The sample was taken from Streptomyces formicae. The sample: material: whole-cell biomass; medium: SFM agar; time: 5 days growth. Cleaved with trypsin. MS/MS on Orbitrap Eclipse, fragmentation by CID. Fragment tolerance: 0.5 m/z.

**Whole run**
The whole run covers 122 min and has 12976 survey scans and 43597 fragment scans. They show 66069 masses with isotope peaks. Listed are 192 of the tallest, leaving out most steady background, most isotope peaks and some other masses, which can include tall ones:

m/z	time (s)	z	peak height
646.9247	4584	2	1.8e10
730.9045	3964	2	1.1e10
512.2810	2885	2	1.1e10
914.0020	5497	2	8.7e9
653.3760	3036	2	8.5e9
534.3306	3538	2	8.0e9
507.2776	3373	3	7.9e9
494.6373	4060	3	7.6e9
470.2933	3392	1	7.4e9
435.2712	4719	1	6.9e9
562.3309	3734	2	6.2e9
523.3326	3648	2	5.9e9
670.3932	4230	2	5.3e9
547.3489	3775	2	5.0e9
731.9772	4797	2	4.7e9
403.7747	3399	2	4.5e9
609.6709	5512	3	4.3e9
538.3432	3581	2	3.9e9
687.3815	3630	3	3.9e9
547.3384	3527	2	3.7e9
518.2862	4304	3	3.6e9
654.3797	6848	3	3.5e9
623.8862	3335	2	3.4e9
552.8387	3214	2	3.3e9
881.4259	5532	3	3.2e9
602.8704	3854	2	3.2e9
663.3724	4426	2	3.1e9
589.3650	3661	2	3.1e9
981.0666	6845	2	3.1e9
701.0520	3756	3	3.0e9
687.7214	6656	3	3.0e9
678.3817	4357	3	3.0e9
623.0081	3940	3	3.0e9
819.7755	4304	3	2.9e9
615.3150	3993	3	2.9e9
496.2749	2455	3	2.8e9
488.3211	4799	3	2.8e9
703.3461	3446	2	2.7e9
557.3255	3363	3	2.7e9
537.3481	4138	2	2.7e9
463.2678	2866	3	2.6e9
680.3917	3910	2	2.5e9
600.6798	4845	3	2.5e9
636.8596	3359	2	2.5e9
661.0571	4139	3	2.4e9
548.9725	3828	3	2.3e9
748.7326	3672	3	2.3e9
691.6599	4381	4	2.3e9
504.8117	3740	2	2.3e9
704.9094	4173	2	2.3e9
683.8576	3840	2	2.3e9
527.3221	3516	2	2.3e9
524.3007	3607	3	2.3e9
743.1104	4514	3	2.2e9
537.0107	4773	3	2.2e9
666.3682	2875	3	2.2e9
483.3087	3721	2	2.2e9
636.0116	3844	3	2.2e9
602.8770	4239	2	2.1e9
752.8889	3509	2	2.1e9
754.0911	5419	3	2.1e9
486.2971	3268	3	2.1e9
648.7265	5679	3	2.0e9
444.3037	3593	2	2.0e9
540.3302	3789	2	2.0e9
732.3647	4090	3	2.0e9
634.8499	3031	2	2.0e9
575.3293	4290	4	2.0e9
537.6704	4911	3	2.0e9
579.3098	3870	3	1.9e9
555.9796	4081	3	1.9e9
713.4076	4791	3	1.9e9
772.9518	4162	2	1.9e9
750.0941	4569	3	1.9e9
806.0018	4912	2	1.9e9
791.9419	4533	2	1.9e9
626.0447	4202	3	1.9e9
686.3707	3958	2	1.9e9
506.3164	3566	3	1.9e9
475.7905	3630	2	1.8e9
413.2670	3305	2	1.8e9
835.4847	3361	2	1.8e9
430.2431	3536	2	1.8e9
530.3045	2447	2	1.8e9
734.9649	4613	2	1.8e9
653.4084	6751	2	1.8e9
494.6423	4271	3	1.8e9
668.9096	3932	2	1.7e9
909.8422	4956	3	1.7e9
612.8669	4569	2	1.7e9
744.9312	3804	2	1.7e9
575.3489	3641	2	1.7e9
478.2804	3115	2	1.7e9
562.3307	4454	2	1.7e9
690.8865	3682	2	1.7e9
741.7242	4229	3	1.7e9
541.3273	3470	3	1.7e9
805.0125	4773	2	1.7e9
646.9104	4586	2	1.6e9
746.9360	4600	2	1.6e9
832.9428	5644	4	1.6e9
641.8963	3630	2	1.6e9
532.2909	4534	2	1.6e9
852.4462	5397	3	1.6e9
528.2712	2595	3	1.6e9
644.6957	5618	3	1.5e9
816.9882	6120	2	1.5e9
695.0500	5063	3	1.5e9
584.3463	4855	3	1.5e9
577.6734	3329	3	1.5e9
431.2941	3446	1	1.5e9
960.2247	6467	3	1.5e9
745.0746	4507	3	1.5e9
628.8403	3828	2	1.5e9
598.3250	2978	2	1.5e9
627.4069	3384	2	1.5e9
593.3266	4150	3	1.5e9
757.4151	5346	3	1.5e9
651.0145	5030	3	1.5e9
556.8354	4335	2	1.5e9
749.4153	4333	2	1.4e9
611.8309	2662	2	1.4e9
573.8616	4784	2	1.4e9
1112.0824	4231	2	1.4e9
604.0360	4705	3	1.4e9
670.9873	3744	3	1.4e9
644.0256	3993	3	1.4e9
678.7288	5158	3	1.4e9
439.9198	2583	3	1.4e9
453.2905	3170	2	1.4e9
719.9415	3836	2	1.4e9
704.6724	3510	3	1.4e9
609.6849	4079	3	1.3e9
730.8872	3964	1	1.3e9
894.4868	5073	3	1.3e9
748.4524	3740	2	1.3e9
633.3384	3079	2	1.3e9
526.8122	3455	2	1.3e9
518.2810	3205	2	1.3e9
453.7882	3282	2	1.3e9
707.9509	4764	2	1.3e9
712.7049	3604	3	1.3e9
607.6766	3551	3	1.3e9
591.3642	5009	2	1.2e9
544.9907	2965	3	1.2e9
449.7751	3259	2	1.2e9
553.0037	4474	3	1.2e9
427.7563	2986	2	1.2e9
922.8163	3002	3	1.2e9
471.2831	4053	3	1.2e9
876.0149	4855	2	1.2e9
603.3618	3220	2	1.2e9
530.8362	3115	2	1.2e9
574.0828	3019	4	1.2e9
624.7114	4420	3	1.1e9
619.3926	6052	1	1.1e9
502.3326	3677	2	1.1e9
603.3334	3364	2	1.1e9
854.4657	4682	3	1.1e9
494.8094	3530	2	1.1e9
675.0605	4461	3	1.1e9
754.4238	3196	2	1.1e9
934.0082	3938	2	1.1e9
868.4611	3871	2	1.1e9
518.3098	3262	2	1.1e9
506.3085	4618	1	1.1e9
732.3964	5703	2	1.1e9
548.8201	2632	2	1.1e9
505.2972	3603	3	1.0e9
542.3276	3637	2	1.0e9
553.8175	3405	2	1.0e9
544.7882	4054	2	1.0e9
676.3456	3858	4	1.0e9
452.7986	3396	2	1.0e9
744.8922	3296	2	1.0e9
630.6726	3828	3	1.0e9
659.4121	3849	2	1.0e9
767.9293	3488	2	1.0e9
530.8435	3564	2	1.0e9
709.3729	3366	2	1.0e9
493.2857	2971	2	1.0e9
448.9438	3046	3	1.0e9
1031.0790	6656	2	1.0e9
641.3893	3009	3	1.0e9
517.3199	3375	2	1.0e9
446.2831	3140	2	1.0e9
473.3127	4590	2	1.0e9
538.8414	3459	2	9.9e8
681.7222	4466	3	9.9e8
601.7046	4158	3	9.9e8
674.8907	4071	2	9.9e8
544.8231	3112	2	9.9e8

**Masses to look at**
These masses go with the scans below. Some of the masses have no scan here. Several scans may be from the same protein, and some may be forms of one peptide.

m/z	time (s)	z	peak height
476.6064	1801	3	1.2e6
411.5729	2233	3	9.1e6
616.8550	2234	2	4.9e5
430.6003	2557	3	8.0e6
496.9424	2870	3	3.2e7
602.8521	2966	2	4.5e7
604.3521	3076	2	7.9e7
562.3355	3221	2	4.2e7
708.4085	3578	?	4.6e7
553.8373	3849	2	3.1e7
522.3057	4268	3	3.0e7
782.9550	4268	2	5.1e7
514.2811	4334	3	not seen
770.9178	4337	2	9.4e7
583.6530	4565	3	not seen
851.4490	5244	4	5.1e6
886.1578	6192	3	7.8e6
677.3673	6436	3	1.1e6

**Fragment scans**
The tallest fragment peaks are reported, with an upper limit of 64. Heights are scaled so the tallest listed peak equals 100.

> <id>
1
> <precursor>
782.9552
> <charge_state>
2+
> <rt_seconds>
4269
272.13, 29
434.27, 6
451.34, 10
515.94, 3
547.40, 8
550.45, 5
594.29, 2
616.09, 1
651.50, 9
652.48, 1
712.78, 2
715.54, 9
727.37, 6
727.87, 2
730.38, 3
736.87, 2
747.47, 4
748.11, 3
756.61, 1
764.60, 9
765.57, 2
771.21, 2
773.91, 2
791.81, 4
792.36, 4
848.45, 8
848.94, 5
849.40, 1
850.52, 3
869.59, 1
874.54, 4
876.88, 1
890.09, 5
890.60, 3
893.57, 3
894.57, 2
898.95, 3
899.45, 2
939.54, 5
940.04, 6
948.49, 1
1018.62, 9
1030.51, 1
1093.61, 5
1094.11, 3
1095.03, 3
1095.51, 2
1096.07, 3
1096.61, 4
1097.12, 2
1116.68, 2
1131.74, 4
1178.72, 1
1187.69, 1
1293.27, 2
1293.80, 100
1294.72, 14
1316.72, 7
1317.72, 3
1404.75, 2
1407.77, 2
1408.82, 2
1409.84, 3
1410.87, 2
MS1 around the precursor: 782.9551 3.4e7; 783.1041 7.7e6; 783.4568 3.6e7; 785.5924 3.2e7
Peptide: (+304.21)-ELPAPGPVLDPR
How sure: 98%
Fragment assignments: 1293.80 is b10, 272.13 is y2, 1294.72 is b10 isotope, 715.54 is b4, 1018.62 is y10, 547.40 is b2, 434.27 is b1, 1131.74 is y11, 850.52 is y8, 1178.72 is b9, 869.59 is b6

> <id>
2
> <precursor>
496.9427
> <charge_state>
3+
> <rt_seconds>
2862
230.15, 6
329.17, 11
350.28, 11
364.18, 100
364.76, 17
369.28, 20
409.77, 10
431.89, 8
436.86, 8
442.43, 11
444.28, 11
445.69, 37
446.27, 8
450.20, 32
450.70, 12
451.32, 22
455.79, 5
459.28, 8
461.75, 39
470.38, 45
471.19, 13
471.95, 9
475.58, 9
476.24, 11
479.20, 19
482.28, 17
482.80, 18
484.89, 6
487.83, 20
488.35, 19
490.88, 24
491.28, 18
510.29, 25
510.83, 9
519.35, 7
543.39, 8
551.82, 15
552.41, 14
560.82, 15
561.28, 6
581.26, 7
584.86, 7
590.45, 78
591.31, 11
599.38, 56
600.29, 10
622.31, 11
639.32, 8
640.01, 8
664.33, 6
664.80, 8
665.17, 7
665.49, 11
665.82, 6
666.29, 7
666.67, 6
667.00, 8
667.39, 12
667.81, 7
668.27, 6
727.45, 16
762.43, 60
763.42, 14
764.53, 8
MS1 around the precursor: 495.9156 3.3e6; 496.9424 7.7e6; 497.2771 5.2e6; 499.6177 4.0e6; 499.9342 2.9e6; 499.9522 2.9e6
Peptide: (+304.21)-TLAHYETPPR
How sure: 99%
Fragment assignments: 364.18 is b4^2, 590.45 is b3, 762.43 is y6, 599.38 is y5, 470.38 is y4, 445.69 is b5^2, 450.20 is y7^2, 510.29 is b6^2, 369.28 is y3, 727.45 is b4, 560.82 is b7^2, 763.42 is y6 isotope, 471.19 is y4 isotope, 591.31 is b3 isotope, 600.29 is y5 isotope, 436.86 is b5-H2O^2, 519.35 is b2

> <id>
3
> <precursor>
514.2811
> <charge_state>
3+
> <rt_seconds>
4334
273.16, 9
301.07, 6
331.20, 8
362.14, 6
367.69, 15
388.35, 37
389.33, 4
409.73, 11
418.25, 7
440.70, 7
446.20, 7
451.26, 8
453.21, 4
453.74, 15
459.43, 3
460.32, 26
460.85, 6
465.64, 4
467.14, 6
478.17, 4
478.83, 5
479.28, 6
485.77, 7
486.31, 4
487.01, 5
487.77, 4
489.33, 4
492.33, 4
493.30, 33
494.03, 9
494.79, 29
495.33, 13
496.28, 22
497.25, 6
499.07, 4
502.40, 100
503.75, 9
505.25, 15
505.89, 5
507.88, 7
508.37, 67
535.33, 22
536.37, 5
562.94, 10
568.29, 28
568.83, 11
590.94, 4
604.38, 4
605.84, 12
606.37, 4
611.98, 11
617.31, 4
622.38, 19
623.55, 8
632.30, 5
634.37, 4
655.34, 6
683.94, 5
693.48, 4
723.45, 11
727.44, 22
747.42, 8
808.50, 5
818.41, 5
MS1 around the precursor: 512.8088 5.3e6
Peptide: (+304.21)-LVDDATSFGGVR
How sure: 99%
Fragment assignments: 508.37 is precursor-H2O^3, 388.35 is y4, 494.79 is b7-H2O^2, 460.32 is b6^2, 535.33 is y5, 622.38 is y6, 605.84 is b9^2, 723.45 is y7, 503.75 is b7^2 or y10-H2O^2, 747.42 is b4, 623.55 is y6 isotope, 331.20 is y3, 418.25 is b1, 818.41 is b5, 536.37 is y5 isotope, 632.30 is b3, 389.33 is y4 isotope

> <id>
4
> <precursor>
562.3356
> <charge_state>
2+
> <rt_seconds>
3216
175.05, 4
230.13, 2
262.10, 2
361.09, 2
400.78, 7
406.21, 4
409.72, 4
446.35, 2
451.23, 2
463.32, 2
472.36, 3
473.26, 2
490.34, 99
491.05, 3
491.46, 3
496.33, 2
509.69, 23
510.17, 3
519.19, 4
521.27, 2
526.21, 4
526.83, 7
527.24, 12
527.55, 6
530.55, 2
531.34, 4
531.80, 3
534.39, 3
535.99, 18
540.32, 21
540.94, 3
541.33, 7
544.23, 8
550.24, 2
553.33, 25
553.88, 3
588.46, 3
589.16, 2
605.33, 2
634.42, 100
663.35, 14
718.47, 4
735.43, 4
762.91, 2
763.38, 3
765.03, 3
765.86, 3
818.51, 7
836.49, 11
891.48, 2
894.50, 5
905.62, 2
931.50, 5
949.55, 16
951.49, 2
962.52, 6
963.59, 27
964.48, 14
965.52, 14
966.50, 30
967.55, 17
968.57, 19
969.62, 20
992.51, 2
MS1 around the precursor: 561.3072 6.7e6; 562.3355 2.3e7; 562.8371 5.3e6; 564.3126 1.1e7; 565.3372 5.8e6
Peptide: (+304.21)-TLDTTIR
How sure: 99%
Fragment assignments: 634.42 is b3, 490.34 is y4, 553.33 is precursor-H2O^2, 949.55 is b6, 836.49 is b5, 818.51 is b5-H2O, 931.50 is b6-H2O, 519.19 is b2, 175.05 is y1, 406.21 is b1, 718.47 is y6, 735.43 is b4, 472.36 is y4-H2O, 605.33 is y5

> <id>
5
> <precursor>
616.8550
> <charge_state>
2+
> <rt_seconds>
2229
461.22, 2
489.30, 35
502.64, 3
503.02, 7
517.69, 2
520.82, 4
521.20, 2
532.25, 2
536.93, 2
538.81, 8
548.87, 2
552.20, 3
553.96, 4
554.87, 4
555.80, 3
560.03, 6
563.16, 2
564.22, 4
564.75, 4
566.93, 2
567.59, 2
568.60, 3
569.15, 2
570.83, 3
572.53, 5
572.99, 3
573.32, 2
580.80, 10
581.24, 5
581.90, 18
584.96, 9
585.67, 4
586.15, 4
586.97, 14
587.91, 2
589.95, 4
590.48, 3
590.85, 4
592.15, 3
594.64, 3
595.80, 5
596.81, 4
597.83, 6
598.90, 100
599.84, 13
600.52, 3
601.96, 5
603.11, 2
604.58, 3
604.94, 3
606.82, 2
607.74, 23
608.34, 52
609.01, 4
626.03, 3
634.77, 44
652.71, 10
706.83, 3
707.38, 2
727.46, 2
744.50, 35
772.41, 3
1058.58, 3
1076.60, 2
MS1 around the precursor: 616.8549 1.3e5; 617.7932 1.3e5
Peptide: (+304.21)-RAPDLSNR
How sure: 90%
Fragment assignments: 608.34 is precursor-H2O^2, 744.50 is b4, 489.30 is y4, 1058.58 is b7, 772.41 is y7, 727.46 is b4-NH3, 461.22 is b1

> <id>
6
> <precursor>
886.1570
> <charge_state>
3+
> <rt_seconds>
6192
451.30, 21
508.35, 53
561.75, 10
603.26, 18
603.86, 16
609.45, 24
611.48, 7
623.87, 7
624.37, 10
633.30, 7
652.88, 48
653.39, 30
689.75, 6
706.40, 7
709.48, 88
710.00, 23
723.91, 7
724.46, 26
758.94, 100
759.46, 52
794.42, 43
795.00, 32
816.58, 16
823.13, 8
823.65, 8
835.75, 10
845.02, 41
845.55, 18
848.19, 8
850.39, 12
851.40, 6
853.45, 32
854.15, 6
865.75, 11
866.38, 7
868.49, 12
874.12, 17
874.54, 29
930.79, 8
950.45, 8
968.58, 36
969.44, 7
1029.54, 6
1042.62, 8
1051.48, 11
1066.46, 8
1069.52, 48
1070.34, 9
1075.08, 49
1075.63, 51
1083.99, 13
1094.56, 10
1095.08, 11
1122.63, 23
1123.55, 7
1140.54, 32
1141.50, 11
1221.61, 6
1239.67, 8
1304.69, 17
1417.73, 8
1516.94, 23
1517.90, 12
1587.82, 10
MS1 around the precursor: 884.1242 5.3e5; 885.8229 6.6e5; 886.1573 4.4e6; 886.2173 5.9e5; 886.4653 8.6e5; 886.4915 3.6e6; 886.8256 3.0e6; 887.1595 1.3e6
Peptide: (+304.21)-IVADLPEYVLVATDEDTGK(+304.21)
How sure: 99%
Fragment assignments: 758.94 is b11^2, 709.48 is b10^2, 508.35 is y2, 1075.08 is b17^2, 1069.52 is y7, 652.88 is b9^2, 794.42 is b12^2, 845.02 is b13^2, 968.58 is y6, 1140.54 is y8, 853.45 is y5, 724.46 is y4, 609.45 is y3, 1516.94 is b11, 1122.63 is y8-H2O, 451.30 is y1, 1304.69 is b9, 816.58 is b5, 1517.90 is b11 isotope, 1141.50 is y8 isotope, 1051.48 is y7-H2O, 1094.56 is b18-H2O^2, 1587.82 is b12, 1070.34 is y7 isotope, 950.45 is y6-H2O, 1239.67 is y9, 1042.62 is b7, 1417.73 is b10, 969.44 is y6 isotope, 706.40 is y4-H2O, 611.48 is y9-H2O^2, 1221.61 is y9-H2O

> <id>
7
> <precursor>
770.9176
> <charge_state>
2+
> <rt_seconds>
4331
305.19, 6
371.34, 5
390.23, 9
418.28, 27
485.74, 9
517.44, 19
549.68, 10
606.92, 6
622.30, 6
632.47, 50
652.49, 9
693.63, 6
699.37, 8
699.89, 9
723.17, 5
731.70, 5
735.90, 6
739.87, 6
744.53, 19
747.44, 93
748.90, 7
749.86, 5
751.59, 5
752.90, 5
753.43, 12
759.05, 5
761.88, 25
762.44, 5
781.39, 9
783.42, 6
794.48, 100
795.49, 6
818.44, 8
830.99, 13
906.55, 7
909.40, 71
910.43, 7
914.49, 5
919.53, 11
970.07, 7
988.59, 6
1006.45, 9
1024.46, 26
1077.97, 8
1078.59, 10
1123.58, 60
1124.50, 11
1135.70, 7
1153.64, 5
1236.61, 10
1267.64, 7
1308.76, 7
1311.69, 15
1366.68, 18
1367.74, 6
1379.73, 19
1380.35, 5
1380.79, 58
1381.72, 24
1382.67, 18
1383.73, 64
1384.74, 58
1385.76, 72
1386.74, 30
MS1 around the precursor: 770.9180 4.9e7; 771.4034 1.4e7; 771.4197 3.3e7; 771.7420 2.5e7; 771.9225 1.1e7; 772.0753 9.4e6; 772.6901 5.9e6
The same neutral mass as scan 3, at another charge and at about the same time. The peaks in common include scan 3's b1, b3, b4, b5 and y6.
Peptide: (+304.21)-LVDDATSFGGVR
How sure: 99%
Fragment assignments: 794.48 is y8, 747.44 is b4, 909.40 is y9, 1123.58 is y11, 632.47 is b3, 418.28 is b1, 1024.46 is y10, 761.88 is precursor-H2O^2, 517.44 is b2, 1366.68 is b11, 1124.50 is y11 isotope, 919.53 is b6, 390.23 is a1, 1006.45 is y10-H2O or b7, 818.44 is b5, 1135.70 is b8-H2O, 910.43 is y9 isotope, 1267.64 is b10, 1367.74 is b11 isotope, 622.30 is y6, 795.49 is y8 isotope, 988.59 is b7-H2O, 1153.64 is b8, 371.34 is y4-NH3

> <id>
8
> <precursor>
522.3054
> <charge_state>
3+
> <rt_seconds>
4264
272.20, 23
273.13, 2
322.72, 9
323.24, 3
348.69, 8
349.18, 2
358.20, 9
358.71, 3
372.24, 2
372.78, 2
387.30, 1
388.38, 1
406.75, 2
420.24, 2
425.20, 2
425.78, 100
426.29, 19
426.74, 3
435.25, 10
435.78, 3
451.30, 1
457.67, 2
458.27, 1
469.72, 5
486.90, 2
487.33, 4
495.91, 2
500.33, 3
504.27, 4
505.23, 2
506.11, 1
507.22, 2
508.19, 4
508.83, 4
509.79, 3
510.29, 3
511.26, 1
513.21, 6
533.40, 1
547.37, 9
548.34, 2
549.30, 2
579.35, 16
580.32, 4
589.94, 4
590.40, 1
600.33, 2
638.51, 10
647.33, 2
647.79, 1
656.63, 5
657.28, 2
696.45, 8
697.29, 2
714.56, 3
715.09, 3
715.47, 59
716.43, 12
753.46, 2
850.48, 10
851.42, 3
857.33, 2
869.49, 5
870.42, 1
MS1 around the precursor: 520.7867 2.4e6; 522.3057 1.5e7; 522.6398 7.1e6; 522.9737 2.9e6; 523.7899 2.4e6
Same neutral mass as scan 1, at another charge and at about the same time. The peaks in common include that scan's b2, b4, b6, y2 and y8.
Peptide: (+304.21)-ELPAPGPVLDPR
How sure: 99%
Fragment assignments: 425.78 is y8^2, 715.47 is b4, 272.20 is y2, 716.43 is b4 isotope, 435.25 is b6^2, 638.51 is b10-H2O^2, 850.48 is y8, 547.37 is b2, 322.72 is b3^2, 358.20 is b4^2, 696.45 is y6, 348.69 is y6^2, 869.49 is b6, 589.94 is b9^2, 851.42 is y8 isotope, 500.33 is y4, 753.46 is y7, 548.34 is b2 isotope, 697.29 is y6 isotope, 870.42 is b6 isotope

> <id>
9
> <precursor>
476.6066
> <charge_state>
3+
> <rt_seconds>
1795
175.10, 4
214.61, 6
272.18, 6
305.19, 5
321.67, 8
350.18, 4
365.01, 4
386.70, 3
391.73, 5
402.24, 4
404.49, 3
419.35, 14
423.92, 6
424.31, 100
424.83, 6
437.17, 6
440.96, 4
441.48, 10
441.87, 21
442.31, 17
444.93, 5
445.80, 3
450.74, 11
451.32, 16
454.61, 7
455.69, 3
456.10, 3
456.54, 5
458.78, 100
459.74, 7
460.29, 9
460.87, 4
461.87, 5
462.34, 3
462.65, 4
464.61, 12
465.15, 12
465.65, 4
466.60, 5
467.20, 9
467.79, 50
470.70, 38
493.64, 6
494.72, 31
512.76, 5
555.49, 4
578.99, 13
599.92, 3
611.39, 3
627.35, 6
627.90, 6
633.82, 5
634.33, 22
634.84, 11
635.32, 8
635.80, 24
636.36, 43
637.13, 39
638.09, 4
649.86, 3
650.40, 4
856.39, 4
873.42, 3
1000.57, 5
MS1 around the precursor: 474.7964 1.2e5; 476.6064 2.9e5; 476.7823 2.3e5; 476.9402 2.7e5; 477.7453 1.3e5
Peptide: (+304.21)-HISGTAERPR
How sure: 90%
Fragment assignments: 470.70 is precursor-H2O^3, 442.31 is b1, 578.99 is b8^2, 321.67 is b3^2, 627.35 is b9^2, 272.18 is y2, 1000.57 is b7, 175.10 is y1, 555.49 is b2, 873.42 is y8

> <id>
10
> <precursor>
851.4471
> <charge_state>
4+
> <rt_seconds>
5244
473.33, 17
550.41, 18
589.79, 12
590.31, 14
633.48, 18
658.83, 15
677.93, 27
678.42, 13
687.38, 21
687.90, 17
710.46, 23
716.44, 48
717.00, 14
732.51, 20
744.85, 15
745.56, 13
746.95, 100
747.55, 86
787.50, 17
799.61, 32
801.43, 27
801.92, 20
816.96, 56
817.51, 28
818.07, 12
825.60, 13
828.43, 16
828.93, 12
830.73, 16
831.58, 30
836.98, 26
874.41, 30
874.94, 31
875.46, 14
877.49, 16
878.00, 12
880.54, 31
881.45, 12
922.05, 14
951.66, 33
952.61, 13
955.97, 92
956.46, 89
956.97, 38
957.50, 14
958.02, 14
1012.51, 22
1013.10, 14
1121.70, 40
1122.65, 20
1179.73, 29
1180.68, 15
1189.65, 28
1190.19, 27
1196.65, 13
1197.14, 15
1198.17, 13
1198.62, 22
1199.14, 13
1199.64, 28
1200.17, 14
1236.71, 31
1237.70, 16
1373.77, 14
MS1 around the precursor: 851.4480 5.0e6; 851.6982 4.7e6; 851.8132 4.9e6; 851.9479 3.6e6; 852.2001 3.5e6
Peptide: (+304.21)-GGTLVVFEASNLYDPEGVQEDK(+304.21)EAAR
How sure: 90%
Fragment assignments: 955.97 is y14^2, 816.96 is y12^2, 874.94 is y13^2, 831.58 is b6, 1012.51 is y15^2, 732.51 is b5, 633.48 is b4, 828.43 is b13^2

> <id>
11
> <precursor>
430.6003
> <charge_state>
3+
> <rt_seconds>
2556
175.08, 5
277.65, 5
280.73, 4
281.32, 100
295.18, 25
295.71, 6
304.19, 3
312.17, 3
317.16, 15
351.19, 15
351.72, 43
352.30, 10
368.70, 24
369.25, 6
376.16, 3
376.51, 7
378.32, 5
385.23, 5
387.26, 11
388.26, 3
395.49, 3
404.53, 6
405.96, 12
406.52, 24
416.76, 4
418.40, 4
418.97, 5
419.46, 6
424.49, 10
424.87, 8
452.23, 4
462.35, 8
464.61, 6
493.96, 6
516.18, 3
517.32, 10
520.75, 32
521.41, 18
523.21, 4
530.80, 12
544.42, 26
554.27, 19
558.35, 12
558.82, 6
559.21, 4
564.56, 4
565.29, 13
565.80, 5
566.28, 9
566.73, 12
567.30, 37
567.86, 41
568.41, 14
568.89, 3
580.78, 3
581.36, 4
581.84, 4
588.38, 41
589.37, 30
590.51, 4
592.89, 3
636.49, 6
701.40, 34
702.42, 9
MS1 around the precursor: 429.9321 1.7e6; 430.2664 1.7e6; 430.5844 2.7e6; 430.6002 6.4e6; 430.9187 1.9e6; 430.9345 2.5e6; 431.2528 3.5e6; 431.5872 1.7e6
Peptide: (+304.21)-LLGLQGTAGR
How sure: 35%
Fragment assignments: 351.72 is y7^2, 588.38 is b3, 701.40 is b4, 520.75 is b8-H2O^2, 295.18 is y6^2, 406.52 is b5-H2O^2, 558.35 is b9^2, 387.26 is y4-NH3, 175.08 is y1, 418.40 is b1, 388.26 is y4-NH3 isotope

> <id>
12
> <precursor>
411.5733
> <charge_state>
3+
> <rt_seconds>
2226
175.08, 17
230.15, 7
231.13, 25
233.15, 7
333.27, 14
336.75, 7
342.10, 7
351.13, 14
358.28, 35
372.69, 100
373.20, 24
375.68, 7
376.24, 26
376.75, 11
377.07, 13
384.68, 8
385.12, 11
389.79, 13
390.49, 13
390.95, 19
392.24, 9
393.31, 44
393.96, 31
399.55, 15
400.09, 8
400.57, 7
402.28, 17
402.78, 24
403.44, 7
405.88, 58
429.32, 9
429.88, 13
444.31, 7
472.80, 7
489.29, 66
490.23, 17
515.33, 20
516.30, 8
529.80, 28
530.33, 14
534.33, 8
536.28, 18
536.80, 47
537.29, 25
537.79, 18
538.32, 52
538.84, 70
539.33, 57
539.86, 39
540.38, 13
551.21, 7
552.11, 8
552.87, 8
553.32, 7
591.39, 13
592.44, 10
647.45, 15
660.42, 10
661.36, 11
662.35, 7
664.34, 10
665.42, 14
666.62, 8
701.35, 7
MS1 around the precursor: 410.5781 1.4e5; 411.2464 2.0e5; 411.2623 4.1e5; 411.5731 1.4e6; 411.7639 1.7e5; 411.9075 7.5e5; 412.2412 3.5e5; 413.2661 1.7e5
Peptide: (+304.21)-RAPDLSNR
How sure: 95%
Fragment assignments: 372.69 is b4^2, 489.29 is y4, 405.88 is precursor-H2O^3, 529.80 is b7^2, 376.24 is y3, 231.13 is b1^2, 515.33 is b2-NH3, 175.08 is y1, 490.23 is y4 isotope, 351.13 is y6^2, 429.32 is b5^2, 516.30 is b2-NH3 isotope, 701.35 is y6, 472.80 is b6^2

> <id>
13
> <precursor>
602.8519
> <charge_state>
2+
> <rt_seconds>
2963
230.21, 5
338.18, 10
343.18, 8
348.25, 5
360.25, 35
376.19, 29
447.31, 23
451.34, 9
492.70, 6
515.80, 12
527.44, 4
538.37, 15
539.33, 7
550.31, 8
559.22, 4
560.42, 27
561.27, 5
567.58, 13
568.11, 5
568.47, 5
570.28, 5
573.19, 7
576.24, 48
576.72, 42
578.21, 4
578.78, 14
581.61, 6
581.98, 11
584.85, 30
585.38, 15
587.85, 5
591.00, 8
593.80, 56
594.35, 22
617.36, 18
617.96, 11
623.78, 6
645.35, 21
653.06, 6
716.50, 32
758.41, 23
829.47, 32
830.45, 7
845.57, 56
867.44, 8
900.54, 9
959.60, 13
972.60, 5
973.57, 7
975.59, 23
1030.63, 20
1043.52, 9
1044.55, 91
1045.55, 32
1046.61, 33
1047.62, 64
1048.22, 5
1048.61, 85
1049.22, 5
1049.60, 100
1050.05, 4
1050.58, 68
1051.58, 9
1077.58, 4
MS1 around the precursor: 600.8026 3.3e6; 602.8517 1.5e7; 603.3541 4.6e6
Peptide: (+304.21)-AALGVENAR
How sure: 99%
Fragment assignments: 593.80 is precursor-H2O^2, 845.57 is b6, 360.25 is y3, 829.47 is y8, 716.50 is b5, 376.19 is b1, 560.42 is b3, 447.31 is b2, 758.41 is y7, 645.35 is y6, 1030.63 is b8, 617.36 is b4, 959.60 is b7, 343.18 is y3-NH3, 830.45 is y8 isotope, 570.28 is y5-H2O, 348.25 is a1, 561.27 is b3 isotope

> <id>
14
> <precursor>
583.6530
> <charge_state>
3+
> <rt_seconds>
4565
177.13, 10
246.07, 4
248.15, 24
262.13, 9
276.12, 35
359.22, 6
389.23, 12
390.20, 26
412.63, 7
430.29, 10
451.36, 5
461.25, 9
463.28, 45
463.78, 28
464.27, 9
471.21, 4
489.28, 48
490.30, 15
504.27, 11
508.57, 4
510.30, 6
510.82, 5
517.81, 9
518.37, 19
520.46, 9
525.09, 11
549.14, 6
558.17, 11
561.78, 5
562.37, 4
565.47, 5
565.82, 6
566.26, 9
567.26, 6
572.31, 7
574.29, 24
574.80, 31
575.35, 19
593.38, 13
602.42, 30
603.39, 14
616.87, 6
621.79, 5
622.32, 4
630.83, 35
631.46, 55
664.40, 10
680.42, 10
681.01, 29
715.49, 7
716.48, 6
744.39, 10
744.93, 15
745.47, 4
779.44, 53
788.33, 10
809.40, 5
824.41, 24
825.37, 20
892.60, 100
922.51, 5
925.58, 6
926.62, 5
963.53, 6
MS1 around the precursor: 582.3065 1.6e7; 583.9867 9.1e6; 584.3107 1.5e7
Peptide: VHWSADGAPLLLVQSR
How sure: 99%
Fragment assignments: 489.28 is y4, 463.28 is y8^2, 630.83 is b12^2, 574.80 is b11^2, 602.42 is y5, 390.20 is y3, 824.41 is b8, 490.30 is y4 isotope, 603.39 is y5 isotope, 744.39 is b14^2, 788.33 is b15^2, 680.42 is b13^2, 262.13 is y2, 461.25 is b9^2, 517.81 is b10^2, 412.63 is b8^2, 715.49 is y6, 510.30 is b4, 925.58 is y8, 471.21 is y4-H2O

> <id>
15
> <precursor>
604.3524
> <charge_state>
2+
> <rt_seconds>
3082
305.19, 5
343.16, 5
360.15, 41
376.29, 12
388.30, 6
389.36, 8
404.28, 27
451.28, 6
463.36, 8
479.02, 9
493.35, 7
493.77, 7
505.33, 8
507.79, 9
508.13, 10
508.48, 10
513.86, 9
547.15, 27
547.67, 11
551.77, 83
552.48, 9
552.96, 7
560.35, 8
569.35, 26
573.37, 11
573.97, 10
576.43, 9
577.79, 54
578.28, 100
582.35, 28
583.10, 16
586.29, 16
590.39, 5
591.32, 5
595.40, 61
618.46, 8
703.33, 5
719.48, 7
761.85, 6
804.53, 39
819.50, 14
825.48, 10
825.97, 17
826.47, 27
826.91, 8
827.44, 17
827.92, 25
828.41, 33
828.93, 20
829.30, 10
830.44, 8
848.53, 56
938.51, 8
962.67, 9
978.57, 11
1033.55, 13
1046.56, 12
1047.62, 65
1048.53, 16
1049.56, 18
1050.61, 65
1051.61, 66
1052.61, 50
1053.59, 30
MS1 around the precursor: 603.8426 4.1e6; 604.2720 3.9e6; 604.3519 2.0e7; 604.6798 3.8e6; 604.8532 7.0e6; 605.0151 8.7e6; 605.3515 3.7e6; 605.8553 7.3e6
Peptide: (+304.21)-VTLTEGGAR
How sure: 99%
Fragment assignments: 595.40 is precursor-H2O^2, 848.53 is b5, 360.15 is y4, 804.53 is y8, 404.28 is b1, 1033.55 is b8, 376.29 is a1, 573.37 is y6-NH3, 962.67 is b7, 505.33 is b2, 618.46 is b3, 719.48 is b4, 703.33 is y7

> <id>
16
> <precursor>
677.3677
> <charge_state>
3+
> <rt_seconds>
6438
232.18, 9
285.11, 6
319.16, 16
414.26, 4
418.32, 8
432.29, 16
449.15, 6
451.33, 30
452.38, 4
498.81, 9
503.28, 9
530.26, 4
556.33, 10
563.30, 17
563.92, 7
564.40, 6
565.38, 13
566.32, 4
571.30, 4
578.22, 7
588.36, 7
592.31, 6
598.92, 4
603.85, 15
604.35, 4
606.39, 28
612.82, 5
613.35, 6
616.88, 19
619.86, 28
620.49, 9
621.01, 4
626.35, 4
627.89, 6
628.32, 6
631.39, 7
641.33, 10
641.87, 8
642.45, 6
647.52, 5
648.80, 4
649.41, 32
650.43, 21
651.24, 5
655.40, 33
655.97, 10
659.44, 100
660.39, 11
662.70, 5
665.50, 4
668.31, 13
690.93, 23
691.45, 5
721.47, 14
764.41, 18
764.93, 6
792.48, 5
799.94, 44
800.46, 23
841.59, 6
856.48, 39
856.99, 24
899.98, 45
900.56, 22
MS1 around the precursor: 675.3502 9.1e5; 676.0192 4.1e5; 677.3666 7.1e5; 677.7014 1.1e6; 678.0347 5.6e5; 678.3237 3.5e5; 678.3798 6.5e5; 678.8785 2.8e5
Peptide: (+304.21)-YATDAAVELAAFALSGR
How sure: 90%
Fragment assignments: 899.98 is b15^2, 799.94 is b13^2, 856.48 is b14^2, 655.40 is b10^2, 619.86 is b9^2, 690.93 is b11^2, 764.41 is b12^2, 563.30 is b8^2, 432.29 is y4, 319.16 is y3, 721.47 is y7, 232.18 is y2, 503.28 is y5, 792.48 is y8

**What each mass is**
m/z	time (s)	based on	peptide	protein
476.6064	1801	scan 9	(+304.21)-HISGTAERPR	rplR
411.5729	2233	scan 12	(+304.21)-RAPDLSNR	Transcriptional regulator, MarR family (A0A291Q205)
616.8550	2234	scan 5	(+304.21)-RAPDLSNR	Transcriptional regulator, MarR family (A0A291Q205)
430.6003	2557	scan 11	(+304.21)-LLGLQGTAGR (only a guess)	-
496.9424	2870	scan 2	(+304.21)-TLAHYETPPR	Transcriptional regulator, MarR family (A0A291Q205)
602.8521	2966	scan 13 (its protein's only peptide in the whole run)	(+304.21)-AALGVENAR	Catalase (A0A291Q4C0) (rests on one peptide)
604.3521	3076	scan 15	(+304.21)-VTLTEGGAR	Putative peptidase (A0A291QFF3)
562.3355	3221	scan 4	(+304.21)-TLDTTIR	rplR
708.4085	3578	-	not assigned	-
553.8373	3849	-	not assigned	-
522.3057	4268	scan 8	(+304.21)-ELPAPGPVLDPR	Putative peptidase (A0A291QFF3)
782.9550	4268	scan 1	(+304.21)-ELPAPGPVLDPR	Putative peptidase (A0A291QFF3)
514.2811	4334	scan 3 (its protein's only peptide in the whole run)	(+304.21)-LVDDATSFGGVR	Cystathionine gamma-lyase (A0A291QC05) (rests on one peptide)
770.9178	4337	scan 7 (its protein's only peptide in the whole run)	(+304.21)-LVDDATSFGGVR	Cystathionine gamma-lyase (A0A291QC05) (rests on one peptide)
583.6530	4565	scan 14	VHWSADGAPLLLVQSR	Putative peptidase (A0A291QFF3)
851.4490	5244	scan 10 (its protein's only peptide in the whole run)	(+304.21)-GGTLVVFEASNLYDPEGVQEDK(+304.21)EAAR	Putative lipoprotein (A0A291QDK6) (rests on one peptide)
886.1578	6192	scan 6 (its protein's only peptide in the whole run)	(+304.21)-IVADLPEYVLVATDEDTGK(+304.21)	N-acetyltransferase domain-containing protein (A0A291Q9M1) (rests on one peptide)
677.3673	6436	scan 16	(+304.21)-YATDAAVELAAFALSGR	Putative peptidase (A0A291QFF3)

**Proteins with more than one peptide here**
- Scans 1, 8, 14, 15 and 16: 4 peptides of Putative peptidase (KY5_5229c, A0A291QFF3). These scans cover residues 112-128, 141-152, 287-302 and 472-480 of its 727 residues.
- Scans 2, 5 and 12: 2 peptides of Transcriptional regulator, MarR family (KY5_0519, A0A291Q205). These scans cover residues 44-53 and 83-90 of its 146 residues.
- Scans 4 and 9: 2 peptides of Large ribosomal subunit protein uL18 (rplR, A0A291QDP9). These scans cover residues 28-37 and 65-71 of its 127 residues.